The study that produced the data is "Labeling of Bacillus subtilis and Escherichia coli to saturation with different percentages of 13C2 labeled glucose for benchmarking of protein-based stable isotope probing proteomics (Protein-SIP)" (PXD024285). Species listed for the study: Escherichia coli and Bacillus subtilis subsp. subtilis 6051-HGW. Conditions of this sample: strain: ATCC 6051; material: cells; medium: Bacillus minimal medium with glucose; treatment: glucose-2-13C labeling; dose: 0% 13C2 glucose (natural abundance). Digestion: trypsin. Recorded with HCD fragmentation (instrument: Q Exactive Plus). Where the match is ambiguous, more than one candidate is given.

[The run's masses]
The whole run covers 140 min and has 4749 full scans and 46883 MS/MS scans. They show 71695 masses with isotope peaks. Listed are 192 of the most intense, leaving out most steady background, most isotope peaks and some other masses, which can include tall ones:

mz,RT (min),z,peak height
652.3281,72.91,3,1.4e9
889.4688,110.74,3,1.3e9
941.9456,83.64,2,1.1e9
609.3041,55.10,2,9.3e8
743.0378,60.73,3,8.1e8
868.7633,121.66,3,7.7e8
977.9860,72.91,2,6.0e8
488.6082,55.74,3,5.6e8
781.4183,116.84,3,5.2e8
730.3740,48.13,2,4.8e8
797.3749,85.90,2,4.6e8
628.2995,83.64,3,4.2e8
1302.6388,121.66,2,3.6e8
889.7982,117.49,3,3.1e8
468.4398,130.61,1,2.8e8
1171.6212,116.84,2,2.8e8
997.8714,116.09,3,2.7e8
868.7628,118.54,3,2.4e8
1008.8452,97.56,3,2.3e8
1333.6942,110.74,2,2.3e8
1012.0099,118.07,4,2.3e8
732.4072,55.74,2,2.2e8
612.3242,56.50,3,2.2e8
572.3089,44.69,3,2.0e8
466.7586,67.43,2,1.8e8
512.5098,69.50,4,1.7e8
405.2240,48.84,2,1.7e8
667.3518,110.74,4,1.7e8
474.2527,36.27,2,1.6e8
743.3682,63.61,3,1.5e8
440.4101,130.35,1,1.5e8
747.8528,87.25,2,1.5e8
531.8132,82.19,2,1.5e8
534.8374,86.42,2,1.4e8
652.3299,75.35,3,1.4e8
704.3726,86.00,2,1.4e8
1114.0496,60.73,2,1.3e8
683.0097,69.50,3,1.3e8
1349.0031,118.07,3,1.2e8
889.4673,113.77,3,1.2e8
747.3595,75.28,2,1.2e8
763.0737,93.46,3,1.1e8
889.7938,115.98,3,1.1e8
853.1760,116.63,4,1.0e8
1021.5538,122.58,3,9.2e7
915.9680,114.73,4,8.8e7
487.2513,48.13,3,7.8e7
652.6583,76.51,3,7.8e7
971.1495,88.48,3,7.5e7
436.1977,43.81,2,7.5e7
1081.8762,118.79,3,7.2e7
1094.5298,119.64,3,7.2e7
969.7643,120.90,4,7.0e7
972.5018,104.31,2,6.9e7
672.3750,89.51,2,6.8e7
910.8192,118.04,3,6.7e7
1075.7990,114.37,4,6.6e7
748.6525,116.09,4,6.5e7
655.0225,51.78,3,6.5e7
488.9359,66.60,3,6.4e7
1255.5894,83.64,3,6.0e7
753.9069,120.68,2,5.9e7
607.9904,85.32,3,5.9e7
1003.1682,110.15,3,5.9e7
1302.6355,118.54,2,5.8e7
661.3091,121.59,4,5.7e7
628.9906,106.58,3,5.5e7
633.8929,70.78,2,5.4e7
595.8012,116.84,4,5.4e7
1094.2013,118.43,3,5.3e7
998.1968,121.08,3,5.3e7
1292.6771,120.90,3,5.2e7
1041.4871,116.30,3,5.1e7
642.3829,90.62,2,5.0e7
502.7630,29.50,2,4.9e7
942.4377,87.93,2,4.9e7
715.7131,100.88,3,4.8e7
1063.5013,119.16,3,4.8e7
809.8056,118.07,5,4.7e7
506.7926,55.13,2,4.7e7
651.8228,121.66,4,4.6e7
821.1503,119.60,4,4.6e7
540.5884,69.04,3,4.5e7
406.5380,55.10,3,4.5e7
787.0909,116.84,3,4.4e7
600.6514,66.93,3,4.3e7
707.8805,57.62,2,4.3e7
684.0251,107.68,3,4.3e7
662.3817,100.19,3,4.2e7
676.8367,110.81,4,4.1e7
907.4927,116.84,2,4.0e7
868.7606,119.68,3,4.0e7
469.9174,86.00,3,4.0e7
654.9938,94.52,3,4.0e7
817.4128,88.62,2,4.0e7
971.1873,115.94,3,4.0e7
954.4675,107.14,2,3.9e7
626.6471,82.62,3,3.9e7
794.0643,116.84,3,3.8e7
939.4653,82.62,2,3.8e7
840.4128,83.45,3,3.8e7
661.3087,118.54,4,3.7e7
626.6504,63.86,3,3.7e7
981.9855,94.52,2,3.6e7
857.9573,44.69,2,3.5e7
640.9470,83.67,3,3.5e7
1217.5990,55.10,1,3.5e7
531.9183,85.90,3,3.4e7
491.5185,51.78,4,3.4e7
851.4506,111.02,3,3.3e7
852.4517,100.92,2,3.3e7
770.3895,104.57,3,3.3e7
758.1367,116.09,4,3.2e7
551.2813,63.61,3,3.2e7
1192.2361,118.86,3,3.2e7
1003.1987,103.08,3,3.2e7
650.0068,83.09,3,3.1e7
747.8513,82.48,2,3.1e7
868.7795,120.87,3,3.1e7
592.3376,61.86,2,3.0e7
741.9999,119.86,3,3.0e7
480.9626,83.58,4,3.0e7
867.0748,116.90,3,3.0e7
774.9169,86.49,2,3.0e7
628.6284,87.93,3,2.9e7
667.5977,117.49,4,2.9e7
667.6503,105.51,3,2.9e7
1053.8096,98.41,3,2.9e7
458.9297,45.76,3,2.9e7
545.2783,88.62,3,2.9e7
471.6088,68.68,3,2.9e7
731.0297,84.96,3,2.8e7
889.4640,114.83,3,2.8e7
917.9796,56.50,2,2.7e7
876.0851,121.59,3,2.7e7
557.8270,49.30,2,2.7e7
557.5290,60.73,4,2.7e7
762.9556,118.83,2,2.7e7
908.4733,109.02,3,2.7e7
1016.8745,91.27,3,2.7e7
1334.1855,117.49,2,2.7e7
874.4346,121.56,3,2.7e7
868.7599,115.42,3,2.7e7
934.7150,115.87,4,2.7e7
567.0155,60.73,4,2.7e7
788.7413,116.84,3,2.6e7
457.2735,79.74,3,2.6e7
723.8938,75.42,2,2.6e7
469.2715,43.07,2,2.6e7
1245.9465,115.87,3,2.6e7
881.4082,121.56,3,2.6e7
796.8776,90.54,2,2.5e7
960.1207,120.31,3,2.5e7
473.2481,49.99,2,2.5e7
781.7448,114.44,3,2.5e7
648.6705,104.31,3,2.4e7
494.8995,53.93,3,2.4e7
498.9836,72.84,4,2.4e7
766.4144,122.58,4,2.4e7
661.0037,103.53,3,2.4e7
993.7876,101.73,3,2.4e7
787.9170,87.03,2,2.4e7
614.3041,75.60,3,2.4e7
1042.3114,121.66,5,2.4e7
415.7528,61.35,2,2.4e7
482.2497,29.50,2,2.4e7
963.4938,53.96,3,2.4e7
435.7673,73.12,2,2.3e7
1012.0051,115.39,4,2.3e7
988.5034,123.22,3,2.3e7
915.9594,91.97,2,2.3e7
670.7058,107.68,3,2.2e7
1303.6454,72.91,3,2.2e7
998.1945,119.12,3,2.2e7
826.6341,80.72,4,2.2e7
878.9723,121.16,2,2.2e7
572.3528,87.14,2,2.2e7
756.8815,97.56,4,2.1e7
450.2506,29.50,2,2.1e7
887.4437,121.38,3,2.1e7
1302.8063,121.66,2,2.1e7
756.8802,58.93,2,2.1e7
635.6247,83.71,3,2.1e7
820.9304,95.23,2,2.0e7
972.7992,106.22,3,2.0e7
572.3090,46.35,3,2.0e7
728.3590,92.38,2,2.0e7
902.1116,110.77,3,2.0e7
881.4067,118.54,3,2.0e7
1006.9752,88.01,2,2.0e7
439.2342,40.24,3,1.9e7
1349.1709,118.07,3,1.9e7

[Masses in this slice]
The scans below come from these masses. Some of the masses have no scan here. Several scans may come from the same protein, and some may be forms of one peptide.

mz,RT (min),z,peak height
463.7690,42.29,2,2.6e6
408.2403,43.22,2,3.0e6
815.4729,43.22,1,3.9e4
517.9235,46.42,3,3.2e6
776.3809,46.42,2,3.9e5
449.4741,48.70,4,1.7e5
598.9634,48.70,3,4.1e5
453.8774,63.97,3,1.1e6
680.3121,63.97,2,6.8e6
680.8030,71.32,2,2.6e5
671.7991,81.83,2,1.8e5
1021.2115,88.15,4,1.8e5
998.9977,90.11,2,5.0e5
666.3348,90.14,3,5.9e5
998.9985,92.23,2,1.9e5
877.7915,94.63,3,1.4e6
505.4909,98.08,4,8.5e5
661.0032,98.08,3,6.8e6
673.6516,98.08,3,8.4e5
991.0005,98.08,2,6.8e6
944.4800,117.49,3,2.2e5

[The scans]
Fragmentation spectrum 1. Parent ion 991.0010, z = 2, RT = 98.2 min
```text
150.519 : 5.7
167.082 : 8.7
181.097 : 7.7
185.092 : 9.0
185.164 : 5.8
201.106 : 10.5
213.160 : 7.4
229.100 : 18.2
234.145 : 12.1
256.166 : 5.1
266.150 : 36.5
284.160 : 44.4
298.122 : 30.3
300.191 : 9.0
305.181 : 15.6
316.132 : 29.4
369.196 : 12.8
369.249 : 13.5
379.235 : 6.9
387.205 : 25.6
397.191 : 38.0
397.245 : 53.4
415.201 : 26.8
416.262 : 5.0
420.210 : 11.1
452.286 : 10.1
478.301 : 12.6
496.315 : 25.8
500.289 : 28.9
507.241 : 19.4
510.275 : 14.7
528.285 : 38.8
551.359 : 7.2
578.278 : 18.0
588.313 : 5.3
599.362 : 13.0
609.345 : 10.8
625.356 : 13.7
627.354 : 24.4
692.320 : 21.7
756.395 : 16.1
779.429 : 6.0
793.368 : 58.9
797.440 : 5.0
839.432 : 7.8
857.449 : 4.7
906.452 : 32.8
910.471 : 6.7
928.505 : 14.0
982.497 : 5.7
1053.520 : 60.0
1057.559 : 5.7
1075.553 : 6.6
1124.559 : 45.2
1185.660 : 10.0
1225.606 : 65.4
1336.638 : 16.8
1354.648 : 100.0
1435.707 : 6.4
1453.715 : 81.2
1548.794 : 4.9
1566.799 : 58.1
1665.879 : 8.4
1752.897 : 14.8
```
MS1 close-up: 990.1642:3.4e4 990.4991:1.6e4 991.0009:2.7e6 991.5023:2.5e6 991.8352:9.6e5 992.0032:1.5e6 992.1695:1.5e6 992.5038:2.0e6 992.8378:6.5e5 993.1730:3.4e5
Top candidate: MPSVLVETAFITNASDASK
Assignment confidence: 0.99
Close rivals: nothing close
Explained peaks: y13 1354.648, y14 1453.715, y12 1225.606, y10 1053.520, y8 793.368, y15 1566.799, PSVL internal 397.245, y11 1124.559, PSV internal 284.160, b5 528.285, b4-H2O 397.191, PSV-H2O internal 266.150, y9 906.452, b3-H2O 298.122, b3 316.132, a5 500.289, b4 415.201, PSVLV internal 496.315, a4 387.205, b6 627.354, y7 692.320, y5 507.241, b2 229.100, y6 578.278, y13-H2O 1336.638, b7 756.395, y3 305.181, y17 1752.897, b5-H2O 510.275, PSVLVE internal 625.356, a6 599.362, y2 234.145, y4 420.210, b6-H2O 609.345, a2 201.106, PS internal 185.092, SVL internal 300.191, PS-H2O internal 167.082, y16 1665.879, b8-H2O 839.432, VL internal 213.160, b9-H2O 910.471, b10 1075.553, y14-H2O 1435.707, VL-CO internal 185.164, y15-H2O 1548.794, b8 857.449

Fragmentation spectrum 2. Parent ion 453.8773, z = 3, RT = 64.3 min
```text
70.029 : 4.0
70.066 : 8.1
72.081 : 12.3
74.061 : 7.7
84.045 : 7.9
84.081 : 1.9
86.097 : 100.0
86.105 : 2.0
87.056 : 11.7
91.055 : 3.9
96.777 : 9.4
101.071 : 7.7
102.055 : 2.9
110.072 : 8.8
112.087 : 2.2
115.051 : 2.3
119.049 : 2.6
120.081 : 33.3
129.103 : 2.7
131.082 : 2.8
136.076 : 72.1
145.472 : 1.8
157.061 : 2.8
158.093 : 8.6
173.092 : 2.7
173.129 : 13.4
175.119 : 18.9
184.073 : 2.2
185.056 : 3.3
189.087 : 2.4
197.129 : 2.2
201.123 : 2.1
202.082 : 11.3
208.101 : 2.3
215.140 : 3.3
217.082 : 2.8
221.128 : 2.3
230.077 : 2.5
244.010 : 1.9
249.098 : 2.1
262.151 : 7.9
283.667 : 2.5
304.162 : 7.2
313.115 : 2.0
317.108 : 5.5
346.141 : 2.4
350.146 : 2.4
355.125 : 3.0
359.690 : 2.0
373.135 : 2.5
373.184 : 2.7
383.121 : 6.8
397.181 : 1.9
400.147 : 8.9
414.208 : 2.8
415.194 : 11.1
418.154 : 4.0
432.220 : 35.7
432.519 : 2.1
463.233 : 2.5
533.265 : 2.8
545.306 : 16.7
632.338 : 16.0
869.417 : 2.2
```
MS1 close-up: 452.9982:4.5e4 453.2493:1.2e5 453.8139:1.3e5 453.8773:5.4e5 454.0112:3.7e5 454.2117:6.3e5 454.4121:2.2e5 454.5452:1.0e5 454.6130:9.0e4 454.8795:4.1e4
Top candidate: SNDTFYSLQER
Assignment confidence: 0.99
Close rivals: nothing close
Explained peaks: immonium L/I 86.097, immonium Y 136.076, y3 432.220, immonium F 120.081, y1 175.119, y4 545.306, y5 632.338, SL-CO internal 173.129, immonium N 87.056, b2 202.082, y3-NH3 415.194, b4-H2O 400.147, y1-NH3 158.093, immonium E-H2O 84.045, immonium T 74.061, immonium Q 101.071, y2 304.162, b3 317.108, b4 418.154, b2-NH3 185.056, immonium E 102.055, DT internal 217.082, y3-H2O 414.208, ND internal 230.077, DT-CO internal 189.087, y3-NH3++ 208.101, b2-H2O 184.073, immonium R-NH3 112.087, SL internal 201.123

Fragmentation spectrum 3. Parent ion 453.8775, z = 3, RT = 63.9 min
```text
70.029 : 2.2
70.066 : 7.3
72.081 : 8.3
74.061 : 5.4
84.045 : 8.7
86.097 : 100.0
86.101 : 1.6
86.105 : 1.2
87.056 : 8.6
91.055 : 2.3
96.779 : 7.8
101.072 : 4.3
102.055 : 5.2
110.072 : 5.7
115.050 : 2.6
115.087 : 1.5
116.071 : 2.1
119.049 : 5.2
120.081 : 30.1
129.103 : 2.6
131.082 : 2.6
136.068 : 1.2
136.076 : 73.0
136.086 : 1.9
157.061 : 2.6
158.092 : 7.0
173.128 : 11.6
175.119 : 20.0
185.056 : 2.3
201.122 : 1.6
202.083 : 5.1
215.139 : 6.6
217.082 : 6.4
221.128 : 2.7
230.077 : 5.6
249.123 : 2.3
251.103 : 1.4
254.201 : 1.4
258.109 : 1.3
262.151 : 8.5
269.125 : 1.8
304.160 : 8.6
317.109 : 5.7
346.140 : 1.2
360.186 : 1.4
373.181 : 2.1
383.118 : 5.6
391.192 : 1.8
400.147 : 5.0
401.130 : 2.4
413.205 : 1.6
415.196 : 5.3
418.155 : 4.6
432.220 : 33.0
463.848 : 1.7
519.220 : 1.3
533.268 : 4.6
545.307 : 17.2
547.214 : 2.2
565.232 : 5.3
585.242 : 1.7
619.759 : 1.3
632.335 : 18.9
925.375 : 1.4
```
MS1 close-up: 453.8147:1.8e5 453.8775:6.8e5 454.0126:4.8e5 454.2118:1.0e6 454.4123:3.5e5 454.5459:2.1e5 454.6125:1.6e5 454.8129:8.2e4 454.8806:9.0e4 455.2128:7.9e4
The same precursor as scan 2 and at about the same time. The peaks in common include that scan's b2, b3, b4, y1, y2, y3, y4 and y5.
Top candidate: SNDTFYSLQER
Assignment confidence: 0.99
Close rivals: nothing close
Explained peaks: immonium L/I 86.097, immonium Y 136.076, y3 432.220, immonium F 120.081, y1 175.119, y5 632.335, y4 545.307, SL-CO internal 173.128, immonium E-H2O 84.045, immonium N 87.056, y2 304.160, y1-NH3 158.092, DT internal 217.082, b3 317.109, ND internal 230.077, immonium T 74.061, b5 565.232, y3-NH3 415.196, immonium E 102.055, b2 202.083, b4-H2O 400.147, b4 418.155, immonium Q 101.072, TF-CO internal 221.128, b4-NH3 401.130, TF internal 249.123, b2-NH3 185.056, b5-H2O 547.214, SL internal 201.122, YS internal 251.103, QE internal 258.109

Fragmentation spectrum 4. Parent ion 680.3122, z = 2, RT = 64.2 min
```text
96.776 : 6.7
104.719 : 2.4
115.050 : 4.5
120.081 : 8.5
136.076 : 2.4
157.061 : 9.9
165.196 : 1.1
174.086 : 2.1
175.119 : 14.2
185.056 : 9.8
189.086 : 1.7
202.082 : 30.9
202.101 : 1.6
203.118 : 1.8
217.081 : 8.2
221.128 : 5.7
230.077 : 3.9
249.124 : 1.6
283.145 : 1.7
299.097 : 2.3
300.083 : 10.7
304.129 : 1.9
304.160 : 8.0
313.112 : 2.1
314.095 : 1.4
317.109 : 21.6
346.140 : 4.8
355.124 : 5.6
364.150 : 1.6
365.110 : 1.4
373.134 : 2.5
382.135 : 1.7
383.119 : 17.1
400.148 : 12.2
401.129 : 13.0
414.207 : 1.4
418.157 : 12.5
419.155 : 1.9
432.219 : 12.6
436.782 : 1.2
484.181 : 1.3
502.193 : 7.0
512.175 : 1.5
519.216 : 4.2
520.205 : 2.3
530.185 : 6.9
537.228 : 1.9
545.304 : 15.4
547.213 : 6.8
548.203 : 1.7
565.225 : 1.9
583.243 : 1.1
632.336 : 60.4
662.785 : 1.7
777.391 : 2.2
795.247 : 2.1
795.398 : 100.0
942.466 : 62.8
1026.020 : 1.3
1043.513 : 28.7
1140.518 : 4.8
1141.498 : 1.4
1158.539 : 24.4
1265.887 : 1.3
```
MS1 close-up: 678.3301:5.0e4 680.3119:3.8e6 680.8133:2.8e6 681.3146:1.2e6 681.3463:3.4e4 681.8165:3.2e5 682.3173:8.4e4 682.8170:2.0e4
Same neutral mass as scan 2, in a different charge state and at about the same time. The peaks in common include scan 2's b2, b3, b4, y1, y2, y3, y4 and y5.
Top candidate: SNDTFYSLQER
Assignment confidence: 0.99
Close rivals: nothing close
Explained peaks: y6 795.398, y7 942.466, y5 632.336, b2 202.082, y8 1043.513, y9 1158.539, b3 317.109, y4 545.304, y1 175.119, b4-NH3 401.129, y3 432.219, b4 418.157, b4-H2O 400.148, b3-NH3 300.083, b2-NH3 185.056, immonium F 120.081, DT internal 217.081, y2 304.160, b5-H2O 547.213, TF-CO internal 221.128, DTF-H2O internal 346.140, ND internal 230.077, immonium Y 136.076, b3-H2O 299.097, y6-H2O 777.391, a2 174.086, a5 537.228, b5 565.225, DT-CO internal 189.086, b5-NH3 548.203, DTF internal 364.150, TF internal 249.124, y3-H2O 414.207

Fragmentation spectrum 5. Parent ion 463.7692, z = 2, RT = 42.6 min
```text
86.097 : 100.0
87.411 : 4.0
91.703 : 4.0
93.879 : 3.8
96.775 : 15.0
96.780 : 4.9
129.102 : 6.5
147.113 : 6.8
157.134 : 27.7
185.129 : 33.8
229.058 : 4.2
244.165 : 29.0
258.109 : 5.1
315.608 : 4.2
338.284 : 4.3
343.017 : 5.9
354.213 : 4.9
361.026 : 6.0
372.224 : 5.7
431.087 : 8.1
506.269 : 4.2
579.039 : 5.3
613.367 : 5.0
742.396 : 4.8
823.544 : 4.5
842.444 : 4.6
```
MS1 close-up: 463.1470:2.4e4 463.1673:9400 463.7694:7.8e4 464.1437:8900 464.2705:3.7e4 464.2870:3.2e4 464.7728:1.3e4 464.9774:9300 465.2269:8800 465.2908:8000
Top candidate: LAEQIQPK
Assignment confidence: 0.99
Close rivals: nothing close
Explained peaks: immonium L/I 86.097, b2 185.129, y2 244.165, a2 157.134, y1 147.113, y1-H2O 129.102, y3 372.224, EQ internal 258.109, y5 613.367, y3-H2O 354.213, y6 742.396

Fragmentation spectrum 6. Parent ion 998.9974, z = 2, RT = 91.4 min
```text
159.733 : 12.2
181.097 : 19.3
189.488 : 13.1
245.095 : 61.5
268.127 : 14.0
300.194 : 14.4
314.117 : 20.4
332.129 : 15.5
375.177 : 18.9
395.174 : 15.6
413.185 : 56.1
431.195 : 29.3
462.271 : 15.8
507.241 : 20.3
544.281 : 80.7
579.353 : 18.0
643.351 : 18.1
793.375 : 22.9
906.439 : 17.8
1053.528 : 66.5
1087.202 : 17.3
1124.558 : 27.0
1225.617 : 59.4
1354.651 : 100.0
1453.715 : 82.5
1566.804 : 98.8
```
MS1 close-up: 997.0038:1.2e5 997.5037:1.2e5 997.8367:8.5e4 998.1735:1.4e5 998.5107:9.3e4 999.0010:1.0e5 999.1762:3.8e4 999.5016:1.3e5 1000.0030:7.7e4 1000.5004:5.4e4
Compared with scan 1, the neutral mass is about 15.99 Da heavier. Recurring here: that scan's y8, y9, y10, y11, y12, y13, y14 and y15. Shifted by that mass: scan 1's b2 to 245.095, b3 to 332.129, b4 to 431.195, b5 to 544.281, b6 to 643.351.
Top candidate: M[+15.9949]PSVLVETAFITNASDASK
Assignment confidence: 0.99
Close rivals: nothing close
Explained peaks: y13 1354.651, y15 1566.804, y14 1453.715, b5 544.281, y10 1053.528, b2 245.095, y12 1225.617, b4-H2O 413.185, b4 431.195, y11 1124.558, y8 793.375, b3-H2O 314.117, y5 507.241, b2-CH4SO 181.097, b6 643.351, b6-CH4SO 579.353, y9 906.439, b3 332.129, SVL internal 300.194

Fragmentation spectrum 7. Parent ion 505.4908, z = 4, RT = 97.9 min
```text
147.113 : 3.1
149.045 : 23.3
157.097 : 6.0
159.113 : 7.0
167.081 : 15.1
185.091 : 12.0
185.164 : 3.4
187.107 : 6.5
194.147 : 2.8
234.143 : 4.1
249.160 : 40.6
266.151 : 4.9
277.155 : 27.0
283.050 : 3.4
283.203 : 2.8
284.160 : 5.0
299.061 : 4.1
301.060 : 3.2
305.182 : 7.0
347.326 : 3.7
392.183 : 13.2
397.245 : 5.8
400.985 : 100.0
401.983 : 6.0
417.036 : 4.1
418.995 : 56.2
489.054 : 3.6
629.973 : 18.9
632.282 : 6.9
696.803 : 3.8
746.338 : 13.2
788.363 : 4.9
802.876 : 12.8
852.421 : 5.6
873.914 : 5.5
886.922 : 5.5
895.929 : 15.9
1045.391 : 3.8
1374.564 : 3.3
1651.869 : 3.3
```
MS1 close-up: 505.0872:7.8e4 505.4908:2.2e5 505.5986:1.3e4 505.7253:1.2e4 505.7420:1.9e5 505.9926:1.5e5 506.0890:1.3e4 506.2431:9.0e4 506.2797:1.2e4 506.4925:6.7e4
Top candidate: MPSVLVETAFITNASDASK plus a calcium ion in place of two protons (+37.947 Da), site not determined
Assignment confidence: 0.90
Close rivals: nothing close
Explained peaks: y17++ 895.929, y14++ 746.338, y15++ 802.876, y3 305.182, y12++ 632.282, y16++ 852.421, y17-H2O++ 886.922, y2 234.143, y13++ 696.803, y1 147.113

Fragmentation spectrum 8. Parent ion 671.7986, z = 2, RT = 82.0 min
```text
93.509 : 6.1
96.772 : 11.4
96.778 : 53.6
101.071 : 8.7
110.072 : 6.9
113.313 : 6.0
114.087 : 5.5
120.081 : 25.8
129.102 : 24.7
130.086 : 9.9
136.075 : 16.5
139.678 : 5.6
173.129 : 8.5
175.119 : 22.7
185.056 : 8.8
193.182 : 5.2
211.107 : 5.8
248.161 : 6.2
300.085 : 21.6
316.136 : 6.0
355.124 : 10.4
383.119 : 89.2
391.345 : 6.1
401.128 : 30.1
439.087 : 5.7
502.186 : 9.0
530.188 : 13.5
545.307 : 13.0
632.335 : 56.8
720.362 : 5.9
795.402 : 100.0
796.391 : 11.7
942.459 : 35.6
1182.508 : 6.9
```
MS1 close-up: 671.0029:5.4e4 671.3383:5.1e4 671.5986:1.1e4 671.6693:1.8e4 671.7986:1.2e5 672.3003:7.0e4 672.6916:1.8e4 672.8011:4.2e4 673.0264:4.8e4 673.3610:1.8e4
Compared with scan 4, this peptide measures about 17.03 Da lighter. Shared peaks include that scan's y1, y4, y5, y6 and y7. Shifted by that mass: scan 4's b2 to 185.056, b3 to 300.085, b4 to 401.128.
Top candidate: SN[-17.0265]DTFYSLQER
Assignment confidence: 0.70
Close rivals: anything else (0.30)
Explained peaks: y6 795.402, b4-H2O 383.119, y5 632.335, y7 942.459, b4 401.128, immonium F 120.081, y1 175.119, b3 300.085, immonium Y 136.075, b5-H2O 530.188, y4 545.307, b2 185.056, immonium Q 101.071

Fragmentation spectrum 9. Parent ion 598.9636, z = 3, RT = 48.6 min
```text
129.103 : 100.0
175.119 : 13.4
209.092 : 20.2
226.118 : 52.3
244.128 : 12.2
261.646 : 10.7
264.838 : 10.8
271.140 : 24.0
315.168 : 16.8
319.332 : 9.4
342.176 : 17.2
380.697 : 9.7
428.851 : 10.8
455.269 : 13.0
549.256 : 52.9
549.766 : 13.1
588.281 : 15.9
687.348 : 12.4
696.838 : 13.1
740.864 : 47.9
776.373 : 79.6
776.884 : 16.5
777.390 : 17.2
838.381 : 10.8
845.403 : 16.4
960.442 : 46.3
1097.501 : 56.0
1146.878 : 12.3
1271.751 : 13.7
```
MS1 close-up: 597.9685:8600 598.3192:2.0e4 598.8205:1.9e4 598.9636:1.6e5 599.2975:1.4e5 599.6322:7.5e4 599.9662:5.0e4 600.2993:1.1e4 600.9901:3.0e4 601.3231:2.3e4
Top candidate: DKAAQAIHDGTVSYYR
Assignment confidence: 0.99
Close rivals: nothing close
Explained peaks: y14++ 776.373, y9 1097.501, y9++ 549.256, b2-H2O 226.118, y13++ 740.864, y8 960.442, AAQ internal 271.140, AAQA internal 342.176, b3 315.168, y7 845.403, y4 588.281, y1 175.119, y12-NH3++ 696.838, y5 687.348, b2 244.128

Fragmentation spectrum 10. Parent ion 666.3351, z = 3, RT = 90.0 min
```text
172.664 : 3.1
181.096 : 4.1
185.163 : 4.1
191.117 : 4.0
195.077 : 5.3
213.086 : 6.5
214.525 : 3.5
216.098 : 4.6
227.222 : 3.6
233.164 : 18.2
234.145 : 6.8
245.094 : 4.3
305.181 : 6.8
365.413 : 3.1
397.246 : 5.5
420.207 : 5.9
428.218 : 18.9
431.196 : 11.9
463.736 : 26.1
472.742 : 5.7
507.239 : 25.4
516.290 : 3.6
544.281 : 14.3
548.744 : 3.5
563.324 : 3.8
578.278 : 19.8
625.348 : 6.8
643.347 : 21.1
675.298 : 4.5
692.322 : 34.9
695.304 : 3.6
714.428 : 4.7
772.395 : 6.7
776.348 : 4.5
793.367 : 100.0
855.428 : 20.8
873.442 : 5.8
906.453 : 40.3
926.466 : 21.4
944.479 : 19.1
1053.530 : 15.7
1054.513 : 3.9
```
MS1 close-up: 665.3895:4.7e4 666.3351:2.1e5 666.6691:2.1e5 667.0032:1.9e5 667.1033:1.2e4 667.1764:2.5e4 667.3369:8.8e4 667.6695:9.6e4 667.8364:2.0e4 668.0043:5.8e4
Same neutral mass as scan 6, at another charge. The peaks in common include scan 6's b2, b4, b5, b6, y5, y8, y9 and y10.
Top candidate: M[+15.9949]PSVLVETAFITNASDASK
Assignment confidence: 0.99
Close rivals: nothing close
Explained peaks: y8 793.367, y9 906.453, y7 692.322, y5 507.239, b9-H2O 926.466, b6 643.347, b8-H2O 855.428, y6 578.278, b9 944.479, y10 1053.530, b5 544.281, b4 431.196, y3 305.181, y2 234.145, b6-H2O 625.348, b7 772.395, y4 420.207, b8 873.442, PSVL internal 397.246, TN internal 216.098, y7-NH3 675.298, y8-NH3 776.348, b2 245.094, b2-CH4SO 181.096

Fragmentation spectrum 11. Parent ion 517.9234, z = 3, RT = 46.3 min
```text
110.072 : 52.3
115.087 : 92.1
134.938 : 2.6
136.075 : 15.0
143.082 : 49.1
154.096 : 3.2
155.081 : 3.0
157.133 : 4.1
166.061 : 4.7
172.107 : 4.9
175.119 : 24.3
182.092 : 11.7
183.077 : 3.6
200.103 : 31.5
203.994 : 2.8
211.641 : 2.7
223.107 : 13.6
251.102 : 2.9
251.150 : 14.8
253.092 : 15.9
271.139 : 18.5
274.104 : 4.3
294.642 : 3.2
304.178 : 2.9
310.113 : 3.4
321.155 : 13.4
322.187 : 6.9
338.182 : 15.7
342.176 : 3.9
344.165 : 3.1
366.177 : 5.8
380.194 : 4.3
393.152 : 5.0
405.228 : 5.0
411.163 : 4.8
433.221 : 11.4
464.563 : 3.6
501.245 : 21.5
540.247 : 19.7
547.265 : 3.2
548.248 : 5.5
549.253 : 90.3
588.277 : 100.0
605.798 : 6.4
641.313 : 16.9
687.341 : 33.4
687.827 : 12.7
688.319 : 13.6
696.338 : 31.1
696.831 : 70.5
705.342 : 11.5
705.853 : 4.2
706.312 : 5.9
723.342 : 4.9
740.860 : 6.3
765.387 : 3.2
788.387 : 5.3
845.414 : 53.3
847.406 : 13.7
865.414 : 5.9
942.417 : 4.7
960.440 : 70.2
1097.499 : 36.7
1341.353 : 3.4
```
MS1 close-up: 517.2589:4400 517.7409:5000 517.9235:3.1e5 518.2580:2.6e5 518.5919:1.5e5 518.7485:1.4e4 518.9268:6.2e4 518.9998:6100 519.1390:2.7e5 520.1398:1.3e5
Against scan 9, the neutral mass is about 243.12 Da lighter. Recurring here: scan 9's y1, y4, y5, y7, y8, y9, y9++ and y13++.
Top candidate: AAQAIHDGTVSYYR
Assignment confidence: 0.99
Close rivals: nothing close
Explained peaks: y4 588.277, a2 115.087, y9++ 549.253, y12-NH3++ 696.831, y8 960.440, y7 845.414, immonium H 110.072, b2 143.082, y9 1097.499, y5 687.341, AQ internal 200.103, y12-H2O++ 696.338, y1 175.119, y3 501.245, y9-H2O++ 540.247, b3 271.139, y11++ 641.313, HD internal 253.092, y2 338.182, immonium Y 136.075, IH internal 251.150, b9-H2O 847.406, SY-CO internal 223.107, y2-NH3 321.155, y12++ 705.342, AIH internal 322.187, y10++ 605.798, y13++ 740.860, b9 865.414, IHD internal 366.177, y6 788.387, AQ-CO internal 172.107, HDGT internal 411.163, DGT internal 274.104, b4 342.176, HDG internal 310.113, y4++ 294.642, SY internal 251.102

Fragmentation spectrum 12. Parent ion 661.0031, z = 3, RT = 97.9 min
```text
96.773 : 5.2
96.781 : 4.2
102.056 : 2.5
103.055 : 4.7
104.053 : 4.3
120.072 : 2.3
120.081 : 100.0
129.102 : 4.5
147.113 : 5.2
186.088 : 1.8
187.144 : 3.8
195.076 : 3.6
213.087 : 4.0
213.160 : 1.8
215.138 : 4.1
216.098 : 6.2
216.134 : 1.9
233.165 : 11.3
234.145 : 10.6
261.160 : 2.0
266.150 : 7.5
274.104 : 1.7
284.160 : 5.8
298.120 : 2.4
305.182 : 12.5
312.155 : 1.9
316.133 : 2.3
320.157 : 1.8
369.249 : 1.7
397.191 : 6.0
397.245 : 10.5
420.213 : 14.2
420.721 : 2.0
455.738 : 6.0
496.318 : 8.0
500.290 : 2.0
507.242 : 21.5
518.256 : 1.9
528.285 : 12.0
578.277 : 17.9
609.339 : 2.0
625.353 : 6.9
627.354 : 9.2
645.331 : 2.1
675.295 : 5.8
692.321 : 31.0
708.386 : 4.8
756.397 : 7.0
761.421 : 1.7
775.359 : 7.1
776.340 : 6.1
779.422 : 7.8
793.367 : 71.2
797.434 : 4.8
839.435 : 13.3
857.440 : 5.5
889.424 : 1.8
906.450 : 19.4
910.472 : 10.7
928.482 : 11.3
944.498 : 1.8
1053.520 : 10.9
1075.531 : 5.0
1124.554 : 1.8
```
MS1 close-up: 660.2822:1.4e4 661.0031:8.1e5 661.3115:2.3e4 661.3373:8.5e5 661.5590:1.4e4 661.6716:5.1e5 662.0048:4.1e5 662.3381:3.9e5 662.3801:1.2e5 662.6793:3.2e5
The same neutral mass as scan 1, at another charge and at about the same time. Recurring here: scan 1's y4, y5, y6, y7, y8, y9, y10 and y11.
Top candidate: MPSVLVETAFITNASDASK
Assignment confidence: 0.99
Close rivals: nothing close
Explained peaks: immonium F 120.081, y8 793.367, y7 692.321, y5 507.242, y9 906.450, y6 578.277, y4 420.213, b8-H2O 839.435, y3 305.182, b5 528.285, b9 928.482, FI-CO internal 233.165, y10 1053.520, b9-H2O 910.472, y2 234.145, PSVL internal 397.245, b6 627.354, PSV-H2O internal 266.150, y8-H2O 775.359, b7 756.397, PSVLVE internal 625.353, TN internal 216.098, y8-NH3 776.340, y8++ 397.191, PSV internal 284.160, y7-NH3 675.295, b8 857.440, y1 147.113, y1-H2O 129.102, immonium M 104.053, IT internal 215.138, IT-CO internal 187.144, immonium E 102.056, b3-H2O 298.120, b3 316.133, a5 500.290, FI internal 261.160, b6-H2O 609.339, y2-H2O 216.134, y10-H2O++ 518.256, y9-NH3 889.424, NA internal 186.088, y11 1124.554, VL internal 213.160, ASD internal 274.104

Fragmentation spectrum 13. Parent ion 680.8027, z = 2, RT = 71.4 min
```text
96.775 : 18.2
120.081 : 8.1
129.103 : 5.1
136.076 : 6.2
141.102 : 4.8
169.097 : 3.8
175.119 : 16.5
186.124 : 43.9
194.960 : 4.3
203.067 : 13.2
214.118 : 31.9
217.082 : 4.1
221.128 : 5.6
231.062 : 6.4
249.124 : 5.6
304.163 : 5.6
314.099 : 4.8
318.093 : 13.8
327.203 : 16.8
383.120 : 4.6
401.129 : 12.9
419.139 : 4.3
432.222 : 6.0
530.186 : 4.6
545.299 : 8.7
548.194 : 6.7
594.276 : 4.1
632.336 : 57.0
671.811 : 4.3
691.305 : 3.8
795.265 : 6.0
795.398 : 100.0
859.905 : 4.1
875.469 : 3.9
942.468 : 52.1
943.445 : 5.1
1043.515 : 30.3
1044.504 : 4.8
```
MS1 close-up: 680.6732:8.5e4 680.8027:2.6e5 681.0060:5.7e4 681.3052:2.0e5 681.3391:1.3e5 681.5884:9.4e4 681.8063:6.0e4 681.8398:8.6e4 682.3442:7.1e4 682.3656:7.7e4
Compared with scan 3, this peptide measures about 0.98 Da heavier. The peaks in common include scan 3's y1, y2, y3, y4 and y5. Shifted by that mass: scan 3's b2 to 203.067, b3 to 318.093, b4 to 419.139.
Top candidate: SN[+0.9840]DTFYSLQER
Assignment confidence: 0.98
Close rivals: nothing close
Explained peaks: y6 795.398, y5 632.336, y7 942.468, y8 1043.515, y1 175.119, b3 318.093, b2 203.067, b4-H2O 401.129, y4 545.299, immonium F 120.081, b5-H2O 548.194, N[+0.9840]D internal 231.062, immonium Y 136.076, y3 432.222, TF internal 249.124, y2 304.163, TF-CO internal 221.128, b4 419.139, DT internal 217.082

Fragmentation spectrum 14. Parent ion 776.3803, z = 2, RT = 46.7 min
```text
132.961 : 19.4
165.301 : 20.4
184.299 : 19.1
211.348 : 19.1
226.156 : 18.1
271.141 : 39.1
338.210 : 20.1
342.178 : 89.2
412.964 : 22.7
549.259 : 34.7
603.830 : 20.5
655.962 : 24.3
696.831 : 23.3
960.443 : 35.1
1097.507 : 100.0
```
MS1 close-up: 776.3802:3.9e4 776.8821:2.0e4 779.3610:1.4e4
Same neutral mass as scan 11, in a different charge state and at about the same time. The peaks in common include that scan's b3, b4, y8, y9 and y9++.
Top candidate: AAQAIHDGTVSYYR
Assignment confidence: 0.90
Close rivals: nothing close
Explained peaks: y9 1097.507, b4 342.178, b3 271.141, y8 960.443, y9++ 549.259, y12-NH3++ 696.831

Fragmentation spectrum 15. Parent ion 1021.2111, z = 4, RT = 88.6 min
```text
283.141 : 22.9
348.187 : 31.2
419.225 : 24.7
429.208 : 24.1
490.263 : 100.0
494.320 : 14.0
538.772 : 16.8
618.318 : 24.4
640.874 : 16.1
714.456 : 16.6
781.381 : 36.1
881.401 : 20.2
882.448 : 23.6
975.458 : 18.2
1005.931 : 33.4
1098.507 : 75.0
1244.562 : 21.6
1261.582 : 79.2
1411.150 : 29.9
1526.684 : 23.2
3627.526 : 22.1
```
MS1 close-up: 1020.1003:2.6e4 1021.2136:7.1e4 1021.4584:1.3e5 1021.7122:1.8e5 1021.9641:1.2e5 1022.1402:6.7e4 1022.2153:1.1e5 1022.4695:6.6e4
Top candidate: AASAQADLFLSIHANANDSSSPN[+0.9840]GSETYYDTTYQAANSK
Assignment confidence: 0.85
Close rivals: anything else (0.15)
Explained peaks: y5 490.263, y11 1261.582, y10 1098.507, y7 781.381, y18++ 1005.931, y3 348.187, b28++ 1411.150, y4 419.225, y6 618.318, b5 429.208, b4-H2O 283.141, y11-NH3 1244.562

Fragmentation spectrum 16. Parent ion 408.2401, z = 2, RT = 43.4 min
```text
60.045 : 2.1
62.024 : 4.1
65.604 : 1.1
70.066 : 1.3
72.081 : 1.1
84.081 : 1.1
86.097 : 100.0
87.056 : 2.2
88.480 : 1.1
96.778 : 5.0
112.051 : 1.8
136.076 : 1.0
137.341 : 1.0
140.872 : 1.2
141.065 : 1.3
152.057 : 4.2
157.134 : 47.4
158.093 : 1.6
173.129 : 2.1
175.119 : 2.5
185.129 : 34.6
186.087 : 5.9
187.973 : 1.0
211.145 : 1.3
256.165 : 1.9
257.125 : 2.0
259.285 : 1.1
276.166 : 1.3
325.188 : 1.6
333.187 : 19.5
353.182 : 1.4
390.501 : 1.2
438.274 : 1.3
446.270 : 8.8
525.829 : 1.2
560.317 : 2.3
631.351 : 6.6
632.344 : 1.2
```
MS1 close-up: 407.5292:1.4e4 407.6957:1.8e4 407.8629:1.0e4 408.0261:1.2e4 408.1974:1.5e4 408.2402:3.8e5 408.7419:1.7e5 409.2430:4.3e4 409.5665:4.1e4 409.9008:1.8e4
Top candidate: LAANLGTR
Assignment confidence: 0.99
Close rivals: nothing close
Explained peaks: immonium L/I 86.097, a2 157.134, b2 185.129, y3 333.187, y4 446.270, y6 631.351, AN internal 186.087, y1 175.119, y5 560.317, immonium N 87.056, AAN internal 257.125, b3 256.165, y1-NH3 158.093, b4-NH3 353.182, y2 276.166

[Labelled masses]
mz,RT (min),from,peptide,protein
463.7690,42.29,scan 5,LAEQIQPK,lytC
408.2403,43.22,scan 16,LAANLGTR,lytC
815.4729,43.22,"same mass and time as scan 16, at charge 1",LAANLGTR,lytC
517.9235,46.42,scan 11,AAQAIHDGTVSYYR,lytC
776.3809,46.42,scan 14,AAQAIHDGTVSYYR,lytC
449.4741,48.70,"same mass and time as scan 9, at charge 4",DKAAQAIHDGTVSYYR,lytC
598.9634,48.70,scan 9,DKAAQAIHDGTVSYYR,lytC
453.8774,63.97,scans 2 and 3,SNDTFYSLQER,lytC
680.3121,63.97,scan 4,SNDTFYSLQER,lytC
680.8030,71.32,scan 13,SN[+0.9840]DTFYSLQER,lytC
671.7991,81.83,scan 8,SN[-17.0265]DTFYSLQER (uncertain),"lytC, if the peptide is right"
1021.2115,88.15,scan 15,AASAQADLFLSIHANANDSSSPN[+0.9840]GSETYYDTTYQAANSK,lytC
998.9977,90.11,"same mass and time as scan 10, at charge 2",M[+15.9949]PSVLVETAFITNASDASK,lytC
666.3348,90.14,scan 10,M[+15.9949]PSVLVETAFITNASDASK,lytC
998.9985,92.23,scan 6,M[+15.9949]PSVLVETAFITNASDASK,lytC
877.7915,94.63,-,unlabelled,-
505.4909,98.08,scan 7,"MPSVLVETAFITNASDASK plus a calcium ion in place of two protons (+37.947 Da), site not determined",lytC
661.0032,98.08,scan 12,MPSVLVETAFITNASDASK,lytC
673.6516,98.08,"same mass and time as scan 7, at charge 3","MPSVLVETAFITNASDASK, carrying a calcium ion in place of two protons (+37.947 Da) at an undetermined site",lytC
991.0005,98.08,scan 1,MPSVLVETAFITNASDASK,lytC
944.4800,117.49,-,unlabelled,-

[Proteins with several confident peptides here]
- Scans 1, 2, 3, 4, 5, 6, 7, 9, 10, 11, 12, 13, 14, 15 and 16: 7 peptides of N-acetylmuramoyl-L-alanine amidase LytC (lytC, Q02114). These scans cover residues 369-379, 383-421, 423-438, 455-473 and 481-496 of its 496 residues. Scan 8 may belong here too.